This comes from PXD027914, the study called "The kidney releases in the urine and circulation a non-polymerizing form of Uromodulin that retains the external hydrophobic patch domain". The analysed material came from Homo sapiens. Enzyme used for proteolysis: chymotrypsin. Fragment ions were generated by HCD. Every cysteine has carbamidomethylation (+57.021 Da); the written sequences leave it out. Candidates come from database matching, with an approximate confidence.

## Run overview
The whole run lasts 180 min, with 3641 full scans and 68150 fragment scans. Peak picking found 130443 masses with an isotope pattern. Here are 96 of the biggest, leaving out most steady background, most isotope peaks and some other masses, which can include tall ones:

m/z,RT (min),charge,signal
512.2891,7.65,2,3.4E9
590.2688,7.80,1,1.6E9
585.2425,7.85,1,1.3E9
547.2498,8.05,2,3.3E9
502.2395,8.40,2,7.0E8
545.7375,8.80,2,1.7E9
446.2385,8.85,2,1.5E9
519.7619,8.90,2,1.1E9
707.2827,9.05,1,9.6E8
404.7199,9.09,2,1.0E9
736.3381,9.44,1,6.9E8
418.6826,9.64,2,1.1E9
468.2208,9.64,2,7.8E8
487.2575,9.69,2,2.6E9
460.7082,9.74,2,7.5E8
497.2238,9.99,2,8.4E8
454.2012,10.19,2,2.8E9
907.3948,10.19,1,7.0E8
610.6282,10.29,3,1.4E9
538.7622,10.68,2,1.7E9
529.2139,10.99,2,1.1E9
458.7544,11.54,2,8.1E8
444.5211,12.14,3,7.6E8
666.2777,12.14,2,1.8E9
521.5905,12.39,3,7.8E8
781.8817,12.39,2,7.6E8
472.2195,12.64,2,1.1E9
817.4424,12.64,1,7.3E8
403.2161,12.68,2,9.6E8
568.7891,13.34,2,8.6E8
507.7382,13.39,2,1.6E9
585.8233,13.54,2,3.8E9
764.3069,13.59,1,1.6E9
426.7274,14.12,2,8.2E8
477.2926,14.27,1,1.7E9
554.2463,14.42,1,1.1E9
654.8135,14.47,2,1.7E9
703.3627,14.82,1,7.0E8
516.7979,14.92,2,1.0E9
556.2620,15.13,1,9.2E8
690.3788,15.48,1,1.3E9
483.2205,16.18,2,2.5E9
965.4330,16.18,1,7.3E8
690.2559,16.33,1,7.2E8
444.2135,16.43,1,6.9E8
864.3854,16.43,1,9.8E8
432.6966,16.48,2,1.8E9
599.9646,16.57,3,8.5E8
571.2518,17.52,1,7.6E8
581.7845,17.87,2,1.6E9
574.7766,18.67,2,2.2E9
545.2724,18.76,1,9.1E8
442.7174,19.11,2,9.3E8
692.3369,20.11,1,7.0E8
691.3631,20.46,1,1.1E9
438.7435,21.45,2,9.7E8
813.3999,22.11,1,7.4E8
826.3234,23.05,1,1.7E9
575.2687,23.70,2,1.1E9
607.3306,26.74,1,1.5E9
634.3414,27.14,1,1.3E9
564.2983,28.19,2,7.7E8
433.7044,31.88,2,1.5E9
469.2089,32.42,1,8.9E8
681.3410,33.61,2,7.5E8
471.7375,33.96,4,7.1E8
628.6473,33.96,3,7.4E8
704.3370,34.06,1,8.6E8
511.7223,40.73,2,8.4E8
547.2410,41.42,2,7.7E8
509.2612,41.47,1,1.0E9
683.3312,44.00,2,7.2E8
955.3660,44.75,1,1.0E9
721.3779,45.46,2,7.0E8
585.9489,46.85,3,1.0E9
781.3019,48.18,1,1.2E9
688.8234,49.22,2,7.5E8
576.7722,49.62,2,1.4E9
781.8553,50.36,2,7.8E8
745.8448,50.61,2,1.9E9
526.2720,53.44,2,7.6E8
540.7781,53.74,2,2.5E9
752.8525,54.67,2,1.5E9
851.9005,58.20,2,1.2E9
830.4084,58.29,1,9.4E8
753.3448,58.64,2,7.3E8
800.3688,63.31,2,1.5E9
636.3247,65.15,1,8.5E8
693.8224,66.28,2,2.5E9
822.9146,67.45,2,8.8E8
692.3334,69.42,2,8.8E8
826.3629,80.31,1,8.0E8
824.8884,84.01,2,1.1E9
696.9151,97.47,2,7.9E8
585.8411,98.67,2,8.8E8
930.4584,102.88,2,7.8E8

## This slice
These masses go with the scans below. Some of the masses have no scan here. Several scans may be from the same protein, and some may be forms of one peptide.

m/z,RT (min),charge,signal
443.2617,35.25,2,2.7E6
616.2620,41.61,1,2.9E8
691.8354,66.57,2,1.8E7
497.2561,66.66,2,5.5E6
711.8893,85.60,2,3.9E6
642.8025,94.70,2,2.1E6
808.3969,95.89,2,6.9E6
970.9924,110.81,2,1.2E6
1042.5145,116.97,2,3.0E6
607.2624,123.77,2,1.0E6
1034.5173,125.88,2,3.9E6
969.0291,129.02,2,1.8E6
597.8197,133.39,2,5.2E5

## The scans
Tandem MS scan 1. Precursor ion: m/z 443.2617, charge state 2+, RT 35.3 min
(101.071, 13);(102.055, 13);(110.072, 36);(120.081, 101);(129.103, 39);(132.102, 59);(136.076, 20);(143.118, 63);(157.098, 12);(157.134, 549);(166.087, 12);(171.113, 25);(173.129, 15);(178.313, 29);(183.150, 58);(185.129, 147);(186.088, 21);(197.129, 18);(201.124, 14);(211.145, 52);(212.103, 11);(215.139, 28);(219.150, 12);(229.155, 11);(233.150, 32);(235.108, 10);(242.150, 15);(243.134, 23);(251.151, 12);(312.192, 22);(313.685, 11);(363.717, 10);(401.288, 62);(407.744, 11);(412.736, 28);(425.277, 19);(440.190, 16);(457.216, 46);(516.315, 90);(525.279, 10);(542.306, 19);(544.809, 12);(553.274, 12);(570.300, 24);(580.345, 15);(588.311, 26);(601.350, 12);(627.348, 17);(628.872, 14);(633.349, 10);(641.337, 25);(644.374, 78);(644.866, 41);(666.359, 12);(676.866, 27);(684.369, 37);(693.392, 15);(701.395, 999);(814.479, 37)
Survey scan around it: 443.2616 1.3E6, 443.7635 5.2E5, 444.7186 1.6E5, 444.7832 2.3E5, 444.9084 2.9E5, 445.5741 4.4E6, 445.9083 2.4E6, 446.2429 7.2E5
Annotation: 701.40 is y6, 157.13 is a2, 185.13 is b2, 516.32 is y4, 644.37 is y5, 143.12 is internal LG-28, 401.29 is y3, 132.10 is y1, 457.22 is internal GQDR, 684.37 is y6-17, 814.48 is y7, 641.34 is b6, 171.11 is internal LG, 186.09 is internal GQ, 627.35 is y5-17, 242.15 is b3, 101.07 is immonium Q, 407.74 is y7(2+), 313.69 is y5-18(2+)
Suggested sequence: ALGQDRIL (confident)

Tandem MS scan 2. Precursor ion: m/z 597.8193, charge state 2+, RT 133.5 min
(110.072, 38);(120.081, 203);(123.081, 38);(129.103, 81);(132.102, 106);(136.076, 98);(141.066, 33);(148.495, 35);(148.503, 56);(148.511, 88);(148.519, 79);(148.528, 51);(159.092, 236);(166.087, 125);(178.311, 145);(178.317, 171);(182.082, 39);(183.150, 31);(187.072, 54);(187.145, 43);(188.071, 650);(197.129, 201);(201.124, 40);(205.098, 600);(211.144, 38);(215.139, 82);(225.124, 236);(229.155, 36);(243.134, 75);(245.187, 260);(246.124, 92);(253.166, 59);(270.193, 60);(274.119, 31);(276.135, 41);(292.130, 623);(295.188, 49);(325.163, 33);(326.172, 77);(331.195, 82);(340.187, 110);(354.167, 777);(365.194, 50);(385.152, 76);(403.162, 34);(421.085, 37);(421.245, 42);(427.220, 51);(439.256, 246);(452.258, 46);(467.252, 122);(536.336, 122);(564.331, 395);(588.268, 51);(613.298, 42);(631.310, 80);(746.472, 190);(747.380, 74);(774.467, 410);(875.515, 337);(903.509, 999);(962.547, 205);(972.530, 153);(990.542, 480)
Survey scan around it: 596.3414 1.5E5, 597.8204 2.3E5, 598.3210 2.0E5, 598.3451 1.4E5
Annotation: 903.51 is b7, 292.13 is y2, 205.10 is y1, 990.54 is b8, 774.47 is b6, 564.33 is b4, 875.52 is a7, 159.09 is immonium W, 225.12 is internal LE-18, 962.55 is a8, 120.08 is immonium F, 746.47 is a6, 972.53 is b8-18, 536.34 is a4, 340.19 is internal PLE, 331.20 is b5(2+), 215.14 is internal LE-28, 631.31 is y5, 243.13 is internal LE, 270.19 is b2, 253.17 is b2-17, 427.22 is internal PLES, 452.26 is b7(2+), 613.30 is y5-18, 211.14 is internal PL, 403.16 is y3-18, 274.12 is y2-18, 183.15 is internal PL-28
Suggested sequence: IRFFPLESW (confident)

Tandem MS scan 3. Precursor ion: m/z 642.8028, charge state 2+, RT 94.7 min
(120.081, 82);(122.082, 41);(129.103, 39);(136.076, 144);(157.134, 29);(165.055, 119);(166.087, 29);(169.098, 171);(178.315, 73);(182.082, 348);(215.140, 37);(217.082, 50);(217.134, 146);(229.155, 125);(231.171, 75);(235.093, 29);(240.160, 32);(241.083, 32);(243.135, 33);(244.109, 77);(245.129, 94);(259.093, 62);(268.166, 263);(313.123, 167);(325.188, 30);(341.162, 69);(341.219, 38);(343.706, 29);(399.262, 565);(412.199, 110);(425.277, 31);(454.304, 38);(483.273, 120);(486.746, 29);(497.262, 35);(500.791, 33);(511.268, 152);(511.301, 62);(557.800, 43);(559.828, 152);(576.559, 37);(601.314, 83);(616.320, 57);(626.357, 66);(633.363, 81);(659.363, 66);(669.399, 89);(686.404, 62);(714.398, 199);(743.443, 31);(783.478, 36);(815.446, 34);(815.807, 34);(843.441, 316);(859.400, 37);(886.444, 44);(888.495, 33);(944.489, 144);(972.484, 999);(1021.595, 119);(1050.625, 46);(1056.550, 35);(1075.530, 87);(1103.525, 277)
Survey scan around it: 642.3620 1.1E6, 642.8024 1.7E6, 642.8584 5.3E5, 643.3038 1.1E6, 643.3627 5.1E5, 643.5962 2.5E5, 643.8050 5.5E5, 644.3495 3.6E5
Annotation: 972.48 is b8, 182.08 is y1, 843.44 is b7, 1103.53 is b9, 714.40 is b6, 313.12 is y2, 944.49 is a8, 136.08 is immonium Y, 1075.53 is a9, 601.31 is b5, 686.40 is a6, 815.45 is a7, 157.13 is a2, 486.75 is b8(2+)
Suggested sequence: ALREMIEEMY (probable)

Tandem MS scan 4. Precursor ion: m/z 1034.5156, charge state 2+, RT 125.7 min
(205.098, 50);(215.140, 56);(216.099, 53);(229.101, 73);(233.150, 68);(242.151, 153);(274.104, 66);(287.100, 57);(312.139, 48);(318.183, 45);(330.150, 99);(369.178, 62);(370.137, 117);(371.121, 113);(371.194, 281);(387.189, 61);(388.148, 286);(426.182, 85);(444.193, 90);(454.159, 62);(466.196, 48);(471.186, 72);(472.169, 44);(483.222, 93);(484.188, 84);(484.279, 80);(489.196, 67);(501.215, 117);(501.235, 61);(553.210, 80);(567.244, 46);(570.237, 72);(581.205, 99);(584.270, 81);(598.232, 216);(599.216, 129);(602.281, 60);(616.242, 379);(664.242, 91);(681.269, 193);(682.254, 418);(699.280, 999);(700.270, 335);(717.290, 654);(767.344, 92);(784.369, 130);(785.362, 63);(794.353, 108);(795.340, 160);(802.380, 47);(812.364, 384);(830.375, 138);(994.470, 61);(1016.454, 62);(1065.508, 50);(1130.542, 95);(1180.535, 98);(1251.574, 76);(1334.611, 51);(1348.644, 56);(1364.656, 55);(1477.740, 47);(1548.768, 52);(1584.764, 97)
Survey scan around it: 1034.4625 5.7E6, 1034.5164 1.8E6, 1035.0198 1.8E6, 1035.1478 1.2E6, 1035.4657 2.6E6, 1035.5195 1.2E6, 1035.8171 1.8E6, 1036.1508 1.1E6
Annotation: 371.19 is b3, 242.15 is b2, 784.37 is y15-17(2+), 1584.76 is y15, 484.28 is b4, 233.15 is y2, 215.14 is y2-18, 1364.66 is b12, 1548.77 is b14, 1477.74 is b13
Suggested sequence: LQELPGSEHIEMLAN(deam)ATTL (probable)

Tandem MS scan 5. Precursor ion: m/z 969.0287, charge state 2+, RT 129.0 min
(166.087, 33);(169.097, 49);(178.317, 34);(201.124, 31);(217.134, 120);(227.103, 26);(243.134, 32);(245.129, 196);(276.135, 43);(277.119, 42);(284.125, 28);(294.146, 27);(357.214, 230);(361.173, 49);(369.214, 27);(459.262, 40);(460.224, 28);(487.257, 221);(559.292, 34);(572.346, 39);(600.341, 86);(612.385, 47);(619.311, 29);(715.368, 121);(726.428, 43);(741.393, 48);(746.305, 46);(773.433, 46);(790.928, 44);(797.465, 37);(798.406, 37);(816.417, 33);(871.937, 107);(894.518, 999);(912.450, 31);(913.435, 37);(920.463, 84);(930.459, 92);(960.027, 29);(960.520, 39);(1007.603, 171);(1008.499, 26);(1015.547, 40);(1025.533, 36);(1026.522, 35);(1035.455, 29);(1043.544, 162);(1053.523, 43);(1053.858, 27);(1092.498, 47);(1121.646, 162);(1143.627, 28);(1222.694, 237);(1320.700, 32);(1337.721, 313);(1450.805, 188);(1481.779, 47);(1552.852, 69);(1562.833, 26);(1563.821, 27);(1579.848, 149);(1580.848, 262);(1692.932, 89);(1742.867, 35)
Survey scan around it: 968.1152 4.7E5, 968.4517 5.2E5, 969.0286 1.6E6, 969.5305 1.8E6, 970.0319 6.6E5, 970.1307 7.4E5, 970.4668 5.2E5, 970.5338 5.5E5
Annotation: 894.52 is y9, 1337.72 is y13, 1580.85 is b14, 1222.69 is y12, 357.21 is y4, 487.26 is b4, 245.13 is b2, 1450.81 is y14, 1007.60 is y10, 1121.65 is y11, 1043.54 is b9, 1579.85 is y15, 715.37 is b6, 217.13 is a2, 930.46 is b8, 1692.93 is y16, 600.34 is b5, 1552.85 is a14, 169.10 is internal PA, 741.39 is b13(2+), 612.39 is y6, 1481.78 is b13, 790.93 is b14(2+), 726.43 is y7, 459.26 is a4, 1015.55 is a9, 572.35 is a5, 960.52 is p-17(2+), 797.47 is y8, 913.44 is b8-17, 798.41 is b7-18, 1025.53 is b9-18, 1026.52 is b9-17, 816.42 is b7, 1320.70 is y13-17, 243.13 is internal LE, 912.45 is b8-18, 960.03 is p-18(2+), 1563.82 is b14-17, 1562.83 is b14-18
Suggested sequence: PFLELDTNLPANRVPAGL (confident)

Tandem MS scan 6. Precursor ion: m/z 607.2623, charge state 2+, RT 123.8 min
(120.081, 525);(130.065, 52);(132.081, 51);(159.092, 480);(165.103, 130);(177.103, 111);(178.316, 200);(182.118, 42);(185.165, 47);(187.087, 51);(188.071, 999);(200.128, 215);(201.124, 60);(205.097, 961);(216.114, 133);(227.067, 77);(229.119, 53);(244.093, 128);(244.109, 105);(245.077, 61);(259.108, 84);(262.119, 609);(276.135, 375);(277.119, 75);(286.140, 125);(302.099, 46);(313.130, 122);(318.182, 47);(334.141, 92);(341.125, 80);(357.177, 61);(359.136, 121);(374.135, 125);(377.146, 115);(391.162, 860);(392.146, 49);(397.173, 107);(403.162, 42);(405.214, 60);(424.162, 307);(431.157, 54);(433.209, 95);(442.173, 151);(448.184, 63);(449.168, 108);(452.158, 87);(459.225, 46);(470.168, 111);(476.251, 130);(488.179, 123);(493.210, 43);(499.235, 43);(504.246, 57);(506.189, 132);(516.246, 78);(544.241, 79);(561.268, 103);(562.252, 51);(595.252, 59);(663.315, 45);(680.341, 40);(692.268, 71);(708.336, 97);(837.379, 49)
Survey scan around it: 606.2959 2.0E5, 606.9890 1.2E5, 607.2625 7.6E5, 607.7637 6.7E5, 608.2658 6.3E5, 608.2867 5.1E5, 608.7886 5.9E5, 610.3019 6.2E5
Annotation: 205.10 is y1, 391.16 is b3, 262.12 is y2, 120.08 is immonium F, 159.09 is immonium W, 276.14 is b2, 506.19 is y4, 476.25 is a4, 244.09 is internal QD, 286.14 is internal DIG, 374.14 is b3-17, 488.18 is y4-18, 359.14 is y3-18, 377.15 is y3, 449.17 is internal GFED, 244.11 is y2-18, 561.27 is b5, 708.34 is b6, 433.21 is internal DIGF, 334.14 is internal GFE, 259.11 is b2-17, 544.24 is b5-17, 227.07 is internal ED-18, 277.12 is internal FE, 692.27 is y6-18, 245.08 is internal ED, 357.18 is internal QDI, 201.12 is internal DI-28, 504.25 is b4, 229.12 is internal DI, 187.09 is y1-18, 837.38 is b7, 392.15 is internal FED, 318.18 is internal IGF, 302.10 is internal EDG, 680.34 is a6
Suggested sequence: FQDIGFEDGW (confident)

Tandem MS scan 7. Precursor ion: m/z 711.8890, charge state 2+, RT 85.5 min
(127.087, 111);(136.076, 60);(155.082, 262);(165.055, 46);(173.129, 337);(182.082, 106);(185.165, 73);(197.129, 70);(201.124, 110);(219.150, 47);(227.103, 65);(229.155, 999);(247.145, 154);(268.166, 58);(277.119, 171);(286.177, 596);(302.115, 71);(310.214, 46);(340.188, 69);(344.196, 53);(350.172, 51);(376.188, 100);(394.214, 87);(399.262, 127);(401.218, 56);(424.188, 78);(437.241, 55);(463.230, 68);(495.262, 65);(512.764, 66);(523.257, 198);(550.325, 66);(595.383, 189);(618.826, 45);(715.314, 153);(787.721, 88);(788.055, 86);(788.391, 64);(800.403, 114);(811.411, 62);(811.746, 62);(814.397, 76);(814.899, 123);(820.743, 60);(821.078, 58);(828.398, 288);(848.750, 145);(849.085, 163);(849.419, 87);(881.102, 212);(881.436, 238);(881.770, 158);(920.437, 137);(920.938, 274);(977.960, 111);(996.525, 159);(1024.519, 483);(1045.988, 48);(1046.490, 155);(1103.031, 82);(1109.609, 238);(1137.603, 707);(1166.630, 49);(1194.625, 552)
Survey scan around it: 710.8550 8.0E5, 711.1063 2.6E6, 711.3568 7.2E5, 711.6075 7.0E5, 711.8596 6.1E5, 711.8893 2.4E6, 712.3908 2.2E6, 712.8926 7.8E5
Annotation: 229.16 is y2, 1137.60 is b11, 286.18 is y3, 1194.63 is b12, 1024.52 is b10, 828.40 is b8, 155.08 is internal GP, 1109.61 is a11, 595.38 is y6, 996.53 is a10, 715.31 is b7, 399.26 is y4, 800.40 is a8, 127.09 is internal GP-28, 197.13 is internal PV, 463.23 is b9(2+), 512.76 is b10(2+), 268.17 is y3-18, 1166.63 is a12, 310.21 is internal IPV
Suggested sequence: ASGDNNRIPVIGPL (probable)

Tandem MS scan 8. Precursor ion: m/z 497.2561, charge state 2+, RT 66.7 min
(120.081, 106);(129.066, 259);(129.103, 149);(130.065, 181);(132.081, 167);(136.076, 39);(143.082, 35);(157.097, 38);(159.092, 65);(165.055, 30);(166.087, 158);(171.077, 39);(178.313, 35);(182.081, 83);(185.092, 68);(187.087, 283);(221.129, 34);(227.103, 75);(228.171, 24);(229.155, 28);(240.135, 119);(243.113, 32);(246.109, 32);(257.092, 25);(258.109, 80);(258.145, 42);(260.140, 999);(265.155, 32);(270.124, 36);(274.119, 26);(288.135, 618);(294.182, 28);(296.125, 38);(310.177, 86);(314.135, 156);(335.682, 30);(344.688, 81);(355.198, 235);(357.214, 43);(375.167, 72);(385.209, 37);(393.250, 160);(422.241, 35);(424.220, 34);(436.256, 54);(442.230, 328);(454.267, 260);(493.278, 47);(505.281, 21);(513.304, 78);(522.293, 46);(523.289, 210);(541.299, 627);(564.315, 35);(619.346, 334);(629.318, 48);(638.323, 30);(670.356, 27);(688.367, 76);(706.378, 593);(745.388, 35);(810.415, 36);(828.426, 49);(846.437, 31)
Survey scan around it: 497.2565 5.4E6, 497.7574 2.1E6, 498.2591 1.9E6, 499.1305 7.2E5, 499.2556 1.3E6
Annotation: 260.14 is a2, 288.14 is b2, 706.38 is y6, 619.35 is y5, 442.23 is internal SPEK, 454.27 is internal PEKV, 355.20 is internal PEK, 393.25 is y3, 166.09 is y1, 314.14 is internal SPE, 240.14 is internal EK-18, 120.08 is immonium F, 310.18 is y5(2+), 344.69 is y6-18(2+), 688.37 is y6-18, 227.10 is internal PE, 375.17 is b3, 185.09 is internal SP, 159.09 is immonium W, 828.43 is b7, 522.29 is y4, 357.21 is internal EKV, 258.15 is internal EK, 157.10 is internal SP-28, 296.13 is internal SPE-18, 810.42 is b7-18, 270.12 is b2-18, 265.16 is y2, 274.12 is internal WS, 228.17 is internal KV
Suggested sequence: TWSPEKVF (confident)

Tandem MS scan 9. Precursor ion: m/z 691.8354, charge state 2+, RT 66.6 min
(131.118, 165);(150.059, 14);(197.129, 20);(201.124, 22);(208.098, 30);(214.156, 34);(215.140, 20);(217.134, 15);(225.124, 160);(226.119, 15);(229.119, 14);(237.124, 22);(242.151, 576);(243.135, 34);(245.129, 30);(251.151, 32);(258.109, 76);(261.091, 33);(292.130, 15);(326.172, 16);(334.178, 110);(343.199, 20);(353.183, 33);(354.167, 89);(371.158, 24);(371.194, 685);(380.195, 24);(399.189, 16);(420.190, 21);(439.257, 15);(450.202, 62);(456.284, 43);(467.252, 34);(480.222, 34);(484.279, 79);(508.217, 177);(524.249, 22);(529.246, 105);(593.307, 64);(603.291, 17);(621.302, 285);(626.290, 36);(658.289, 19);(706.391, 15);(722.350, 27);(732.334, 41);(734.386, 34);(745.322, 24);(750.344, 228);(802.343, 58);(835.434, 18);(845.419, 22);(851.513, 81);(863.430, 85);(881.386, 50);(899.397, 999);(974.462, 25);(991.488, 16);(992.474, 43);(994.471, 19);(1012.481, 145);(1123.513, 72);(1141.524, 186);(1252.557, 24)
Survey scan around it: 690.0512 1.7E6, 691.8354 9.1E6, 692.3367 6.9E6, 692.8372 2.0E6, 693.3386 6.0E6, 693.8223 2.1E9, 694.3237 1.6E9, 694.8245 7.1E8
Relative to scan 4, this peptide measures about 685.36 Da lighter. The peaks in common include that scan's b2, b3 and b4. Moved by the same mass: that scan's y15 to 899.40 (y8 here).
Annotation: 899.40 is y8, 371.19 is b3, 242.15 is b2, 621.30 is internal PGSEHI, 1141.52 is y10, 508.22 is internal PGSEH, 225.12 is b2-17, 1012.48 is y9, 529.25 is y4, 354.17 is b3-17, 484.28 is b4, 258.11 is internal QE, 1123.51 is y10-18, 450.20 is y8(2+), 802.34 is y7, 881.39 is y8-18, 456.28 is a4, 626.29 is y11-18(2+), 467.25 is b4-17, 214.16 is a2, 243.14 is internal EL, 353.18 is b3-18, 261.09 is y2-18, 251.15 is internal HI, 974.46 is b9-17, 380.20 is internal EHI, 1252.56 is y11-17, 371.16 is internal PGSE, 745.32 is y6, 343.20 is a3, 215.14 is internal EL-28, 658.29 is y5, 994.47 is y9-18, 991.49 is b9, 150.06 is y1
Suggested sequence: LQELPGSEHIEM (confident)

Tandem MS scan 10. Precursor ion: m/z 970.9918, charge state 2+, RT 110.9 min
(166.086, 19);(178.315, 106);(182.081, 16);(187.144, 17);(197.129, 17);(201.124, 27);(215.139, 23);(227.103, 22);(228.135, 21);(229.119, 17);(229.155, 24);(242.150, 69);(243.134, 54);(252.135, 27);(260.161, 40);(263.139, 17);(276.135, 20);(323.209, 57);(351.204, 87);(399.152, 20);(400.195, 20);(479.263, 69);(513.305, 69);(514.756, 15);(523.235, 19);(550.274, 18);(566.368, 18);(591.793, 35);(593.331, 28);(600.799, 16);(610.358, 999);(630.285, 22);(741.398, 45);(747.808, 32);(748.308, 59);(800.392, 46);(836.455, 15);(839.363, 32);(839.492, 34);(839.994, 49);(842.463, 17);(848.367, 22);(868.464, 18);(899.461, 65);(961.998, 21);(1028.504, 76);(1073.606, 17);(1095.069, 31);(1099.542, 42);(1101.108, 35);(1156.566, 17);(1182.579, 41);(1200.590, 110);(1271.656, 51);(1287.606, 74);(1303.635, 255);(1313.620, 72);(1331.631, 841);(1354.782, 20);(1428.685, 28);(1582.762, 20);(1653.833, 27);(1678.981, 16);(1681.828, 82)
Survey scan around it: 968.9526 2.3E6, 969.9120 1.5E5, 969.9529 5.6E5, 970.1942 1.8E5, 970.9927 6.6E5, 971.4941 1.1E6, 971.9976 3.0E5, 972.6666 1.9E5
Annotation: 610.36 is y6, 1331.63 is b12, 1303.64 is a12, 1200.59 is b11, 351.20 is internal PPGV, 1681.83 is b16, 1028.50 is b9, 1313.62 is b12-18, 513.31 is y5, 479.26 is internal PPGVQ, 242.15 is y2-18, 899.46 is b8, 243.13 is y2-17, 800.39 is b7, 741.40 is y7, 1099.54 is b10, 1182.58 is b11-18, 260.16 is y2, 591.79 is b11-18(2+), 1428.69 is b13, 593.33 is y6-17, 201.12 is internal VE-28, 1653.83 is a16, 252.14 is internal PPG, 630.29 is b5, 962.00 is p-18(2+), 228.14 is internal VQ, 400.20 is b3, 1582.76 is b15, 550.27 is b10(2+), 229.12 is internal VE, 600.80 is b11(2+), 514.76 is b9(2+)
Suggested sequence: RQDTEGLVEATMPPGVQL (confident)

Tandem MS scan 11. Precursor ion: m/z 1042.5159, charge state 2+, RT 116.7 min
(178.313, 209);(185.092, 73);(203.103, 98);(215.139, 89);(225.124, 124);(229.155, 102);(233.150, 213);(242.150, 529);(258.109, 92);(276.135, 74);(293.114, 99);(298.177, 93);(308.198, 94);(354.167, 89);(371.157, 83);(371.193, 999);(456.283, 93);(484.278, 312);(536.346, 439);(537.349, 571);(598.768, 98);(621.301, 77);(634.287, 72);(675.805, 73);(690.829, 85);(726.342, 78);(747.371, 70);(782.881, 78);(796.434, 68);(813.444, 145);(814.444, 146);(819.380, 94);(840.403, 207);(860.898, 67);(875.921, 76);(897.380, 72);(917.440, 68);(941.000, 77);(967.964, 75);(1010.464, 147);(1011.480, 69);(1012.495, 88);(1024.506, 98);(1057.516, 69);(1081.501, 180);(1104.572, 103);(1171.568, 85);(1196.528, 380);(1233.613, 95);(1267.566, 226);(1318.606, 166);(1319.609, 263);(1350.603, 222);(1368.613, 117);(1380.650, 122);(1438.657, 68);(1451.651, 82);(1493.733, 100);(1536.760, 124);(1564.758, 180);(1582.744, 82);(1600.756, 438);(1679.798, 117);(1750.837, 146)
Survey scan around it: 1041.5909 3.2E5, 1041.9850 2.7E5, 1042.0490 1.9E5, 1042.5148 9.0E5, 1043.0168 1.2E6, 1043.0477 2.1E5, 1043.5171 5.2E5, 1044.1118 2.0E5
Compared with scan 4, the neutral mass is about 16.00 Da heavier. Shared peaks include scan 4's b2, b3, b4 and y2. Shifted by that mass: scan 4's b12 to 1380.65, b13 to 1493.73, b14 to 1564.76, y15 to 1600.76.
Annotation: 371.19 is b3, 242.15 is b2, 1600.76 is y15, 484.28 is b4, 233.15 is y2, 840.40 is b15(2+), 1564.76 is b14, 1750.84 is b16, 225.12 is b2-17, 1536.76 is y15-64, 1380.65 is b12, 1679.80 is b15, 1104.57 is b10, 1493.73 is b13, 203.10 is internal TT, 1233.61 is b11, 456.28 is a4, 258.11 is internal QE, 354.17 is b3-17, 215.14 is y2-18, 690.83 is b12(2+), 371.16 is internal PGSE, 1582.74 is y15-18, 621.30 is internal PGSEHI, 875.92 is b16(2+), 967.96 is b18-18(2+), 185.09 is internal TT-18, 747.37 is b13(2+), 917.44 is b17-18(2+)
Suggested sequence: LQELPGSEHIEM(ox)LAN(deam)ATTL (confident)

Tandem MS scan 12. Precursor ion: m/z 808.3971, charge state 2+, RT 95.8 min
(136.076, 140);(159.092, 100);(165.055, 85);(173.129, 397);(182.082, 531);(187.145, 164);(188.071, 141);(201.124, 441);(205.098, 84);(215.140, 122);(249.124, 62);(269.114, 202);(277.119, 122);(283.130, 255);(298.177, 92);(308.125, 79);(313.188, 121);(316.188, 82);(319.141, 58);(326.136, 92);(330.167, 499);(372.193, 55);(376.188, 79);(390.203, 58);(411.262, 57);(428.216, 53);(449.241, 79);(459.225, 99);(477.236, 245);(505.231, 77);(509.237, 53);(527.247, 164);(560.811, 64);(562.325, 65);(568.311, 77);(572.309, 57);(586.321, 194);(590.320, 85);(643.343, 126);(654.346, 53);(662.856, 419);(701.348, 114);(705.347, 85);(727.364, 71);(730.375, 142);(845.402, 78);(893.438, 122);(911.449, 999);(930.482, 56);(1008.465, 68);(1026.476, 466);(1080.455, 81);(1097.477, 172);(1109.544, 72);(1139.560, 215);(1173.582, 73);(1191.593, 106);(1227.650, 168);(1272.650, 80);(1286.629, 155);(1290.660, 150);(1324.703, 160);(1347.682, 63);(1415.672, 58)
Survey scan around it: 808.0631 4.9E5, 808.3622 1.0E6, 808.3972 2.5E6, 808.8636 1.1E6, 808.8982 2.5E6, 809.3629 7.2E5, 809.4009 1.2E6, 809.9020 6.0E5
Annotation: 911.45 is y9, 182.08 is y1, 330.17 is b3, 1026.48 is y10, 201.12 is b2, 173.13 is a2, 477.24 is b4, 1139.56 is y11, 269.11 is y2, 586.32 is internal PSKSSV, 1286.63 is y12, 1290.66 is b12, 136.08 is immonium Y, 893.44 is y9-18, 277.12 is internal EF, 313.19 is internal PSK, 1191.59 is b11, 459.23 is b4-18, 326.14 is y3, 590.32 is b5, 705.35 is b6, 1272.65 is b12-18, 376.19 is internal FLD, 449.24 is a4, 308.13 is y3-18, 505.23 is y10-17(2+), 1173.58 is b11-18, 727.36 is y7, 1008.47 is y10-18, 562.33 is a5, 1347.68 is b13, 249.12 is internal EF-28, 390.20 is internal LEF, 1415.67 is y13, 572.31 is b5-18, 372.19 is internal LEF-18, 428.22 is internal DPSK
Suggested sequence: SLEFLDPSKSSVGSY (confident)

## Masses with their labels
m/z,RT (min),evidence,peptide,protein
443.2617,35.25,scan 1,ALGQDRIL,DDT
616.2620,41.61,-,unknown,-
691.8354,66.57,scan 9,LQELPGSEHIEM,PLA2G15
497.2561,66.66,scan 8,TWSPEKVF,PLA2G15
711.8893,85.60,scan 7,ASGDNNRIPVIGPL,PLA2G15
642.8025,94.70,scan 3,ALREMIEEMY,PLA2G15
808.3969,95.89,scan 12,SLEFLDPSKSSVGSY,PLA2G15
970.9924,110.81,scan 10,RQDTEGLVEATMPPGVQL,PLA2G15
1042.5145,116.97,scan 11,LQELPGSEHIEM(ox)LAN(deam)ATTL,PLA2G15
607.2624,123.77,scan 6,FQDIGFEDGW,PLA2G15
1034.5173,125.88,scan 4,LQELPGSEHIEMLAN(deam)ATTL,PLA2G15
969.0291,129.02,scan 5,PFLELDTNLPANRVPAGL,DDT (or a close relative)
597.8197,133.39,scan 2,IRFFPLESW,DDT

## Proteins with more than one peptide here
- Scans 1, 2 and 5: 3 peptides of D-dopachrome decarboxylase (DDT, P30046). These scans cover residues 2-19 and 90-106 of its 118 residues. 1 of the peptides could also come from a close relative.
- Scans 3, 4, 6, 7, 8, 9, 10, 11 and 12: 8 peptides of Lysosomal phospholipase A and acyltransferase (PLA2G15, Q8NCC3). These scans cover residues 123-137, 176-185, 241-254, 275-282, 299-308, 311-328 and 384-402 of its 412 residues.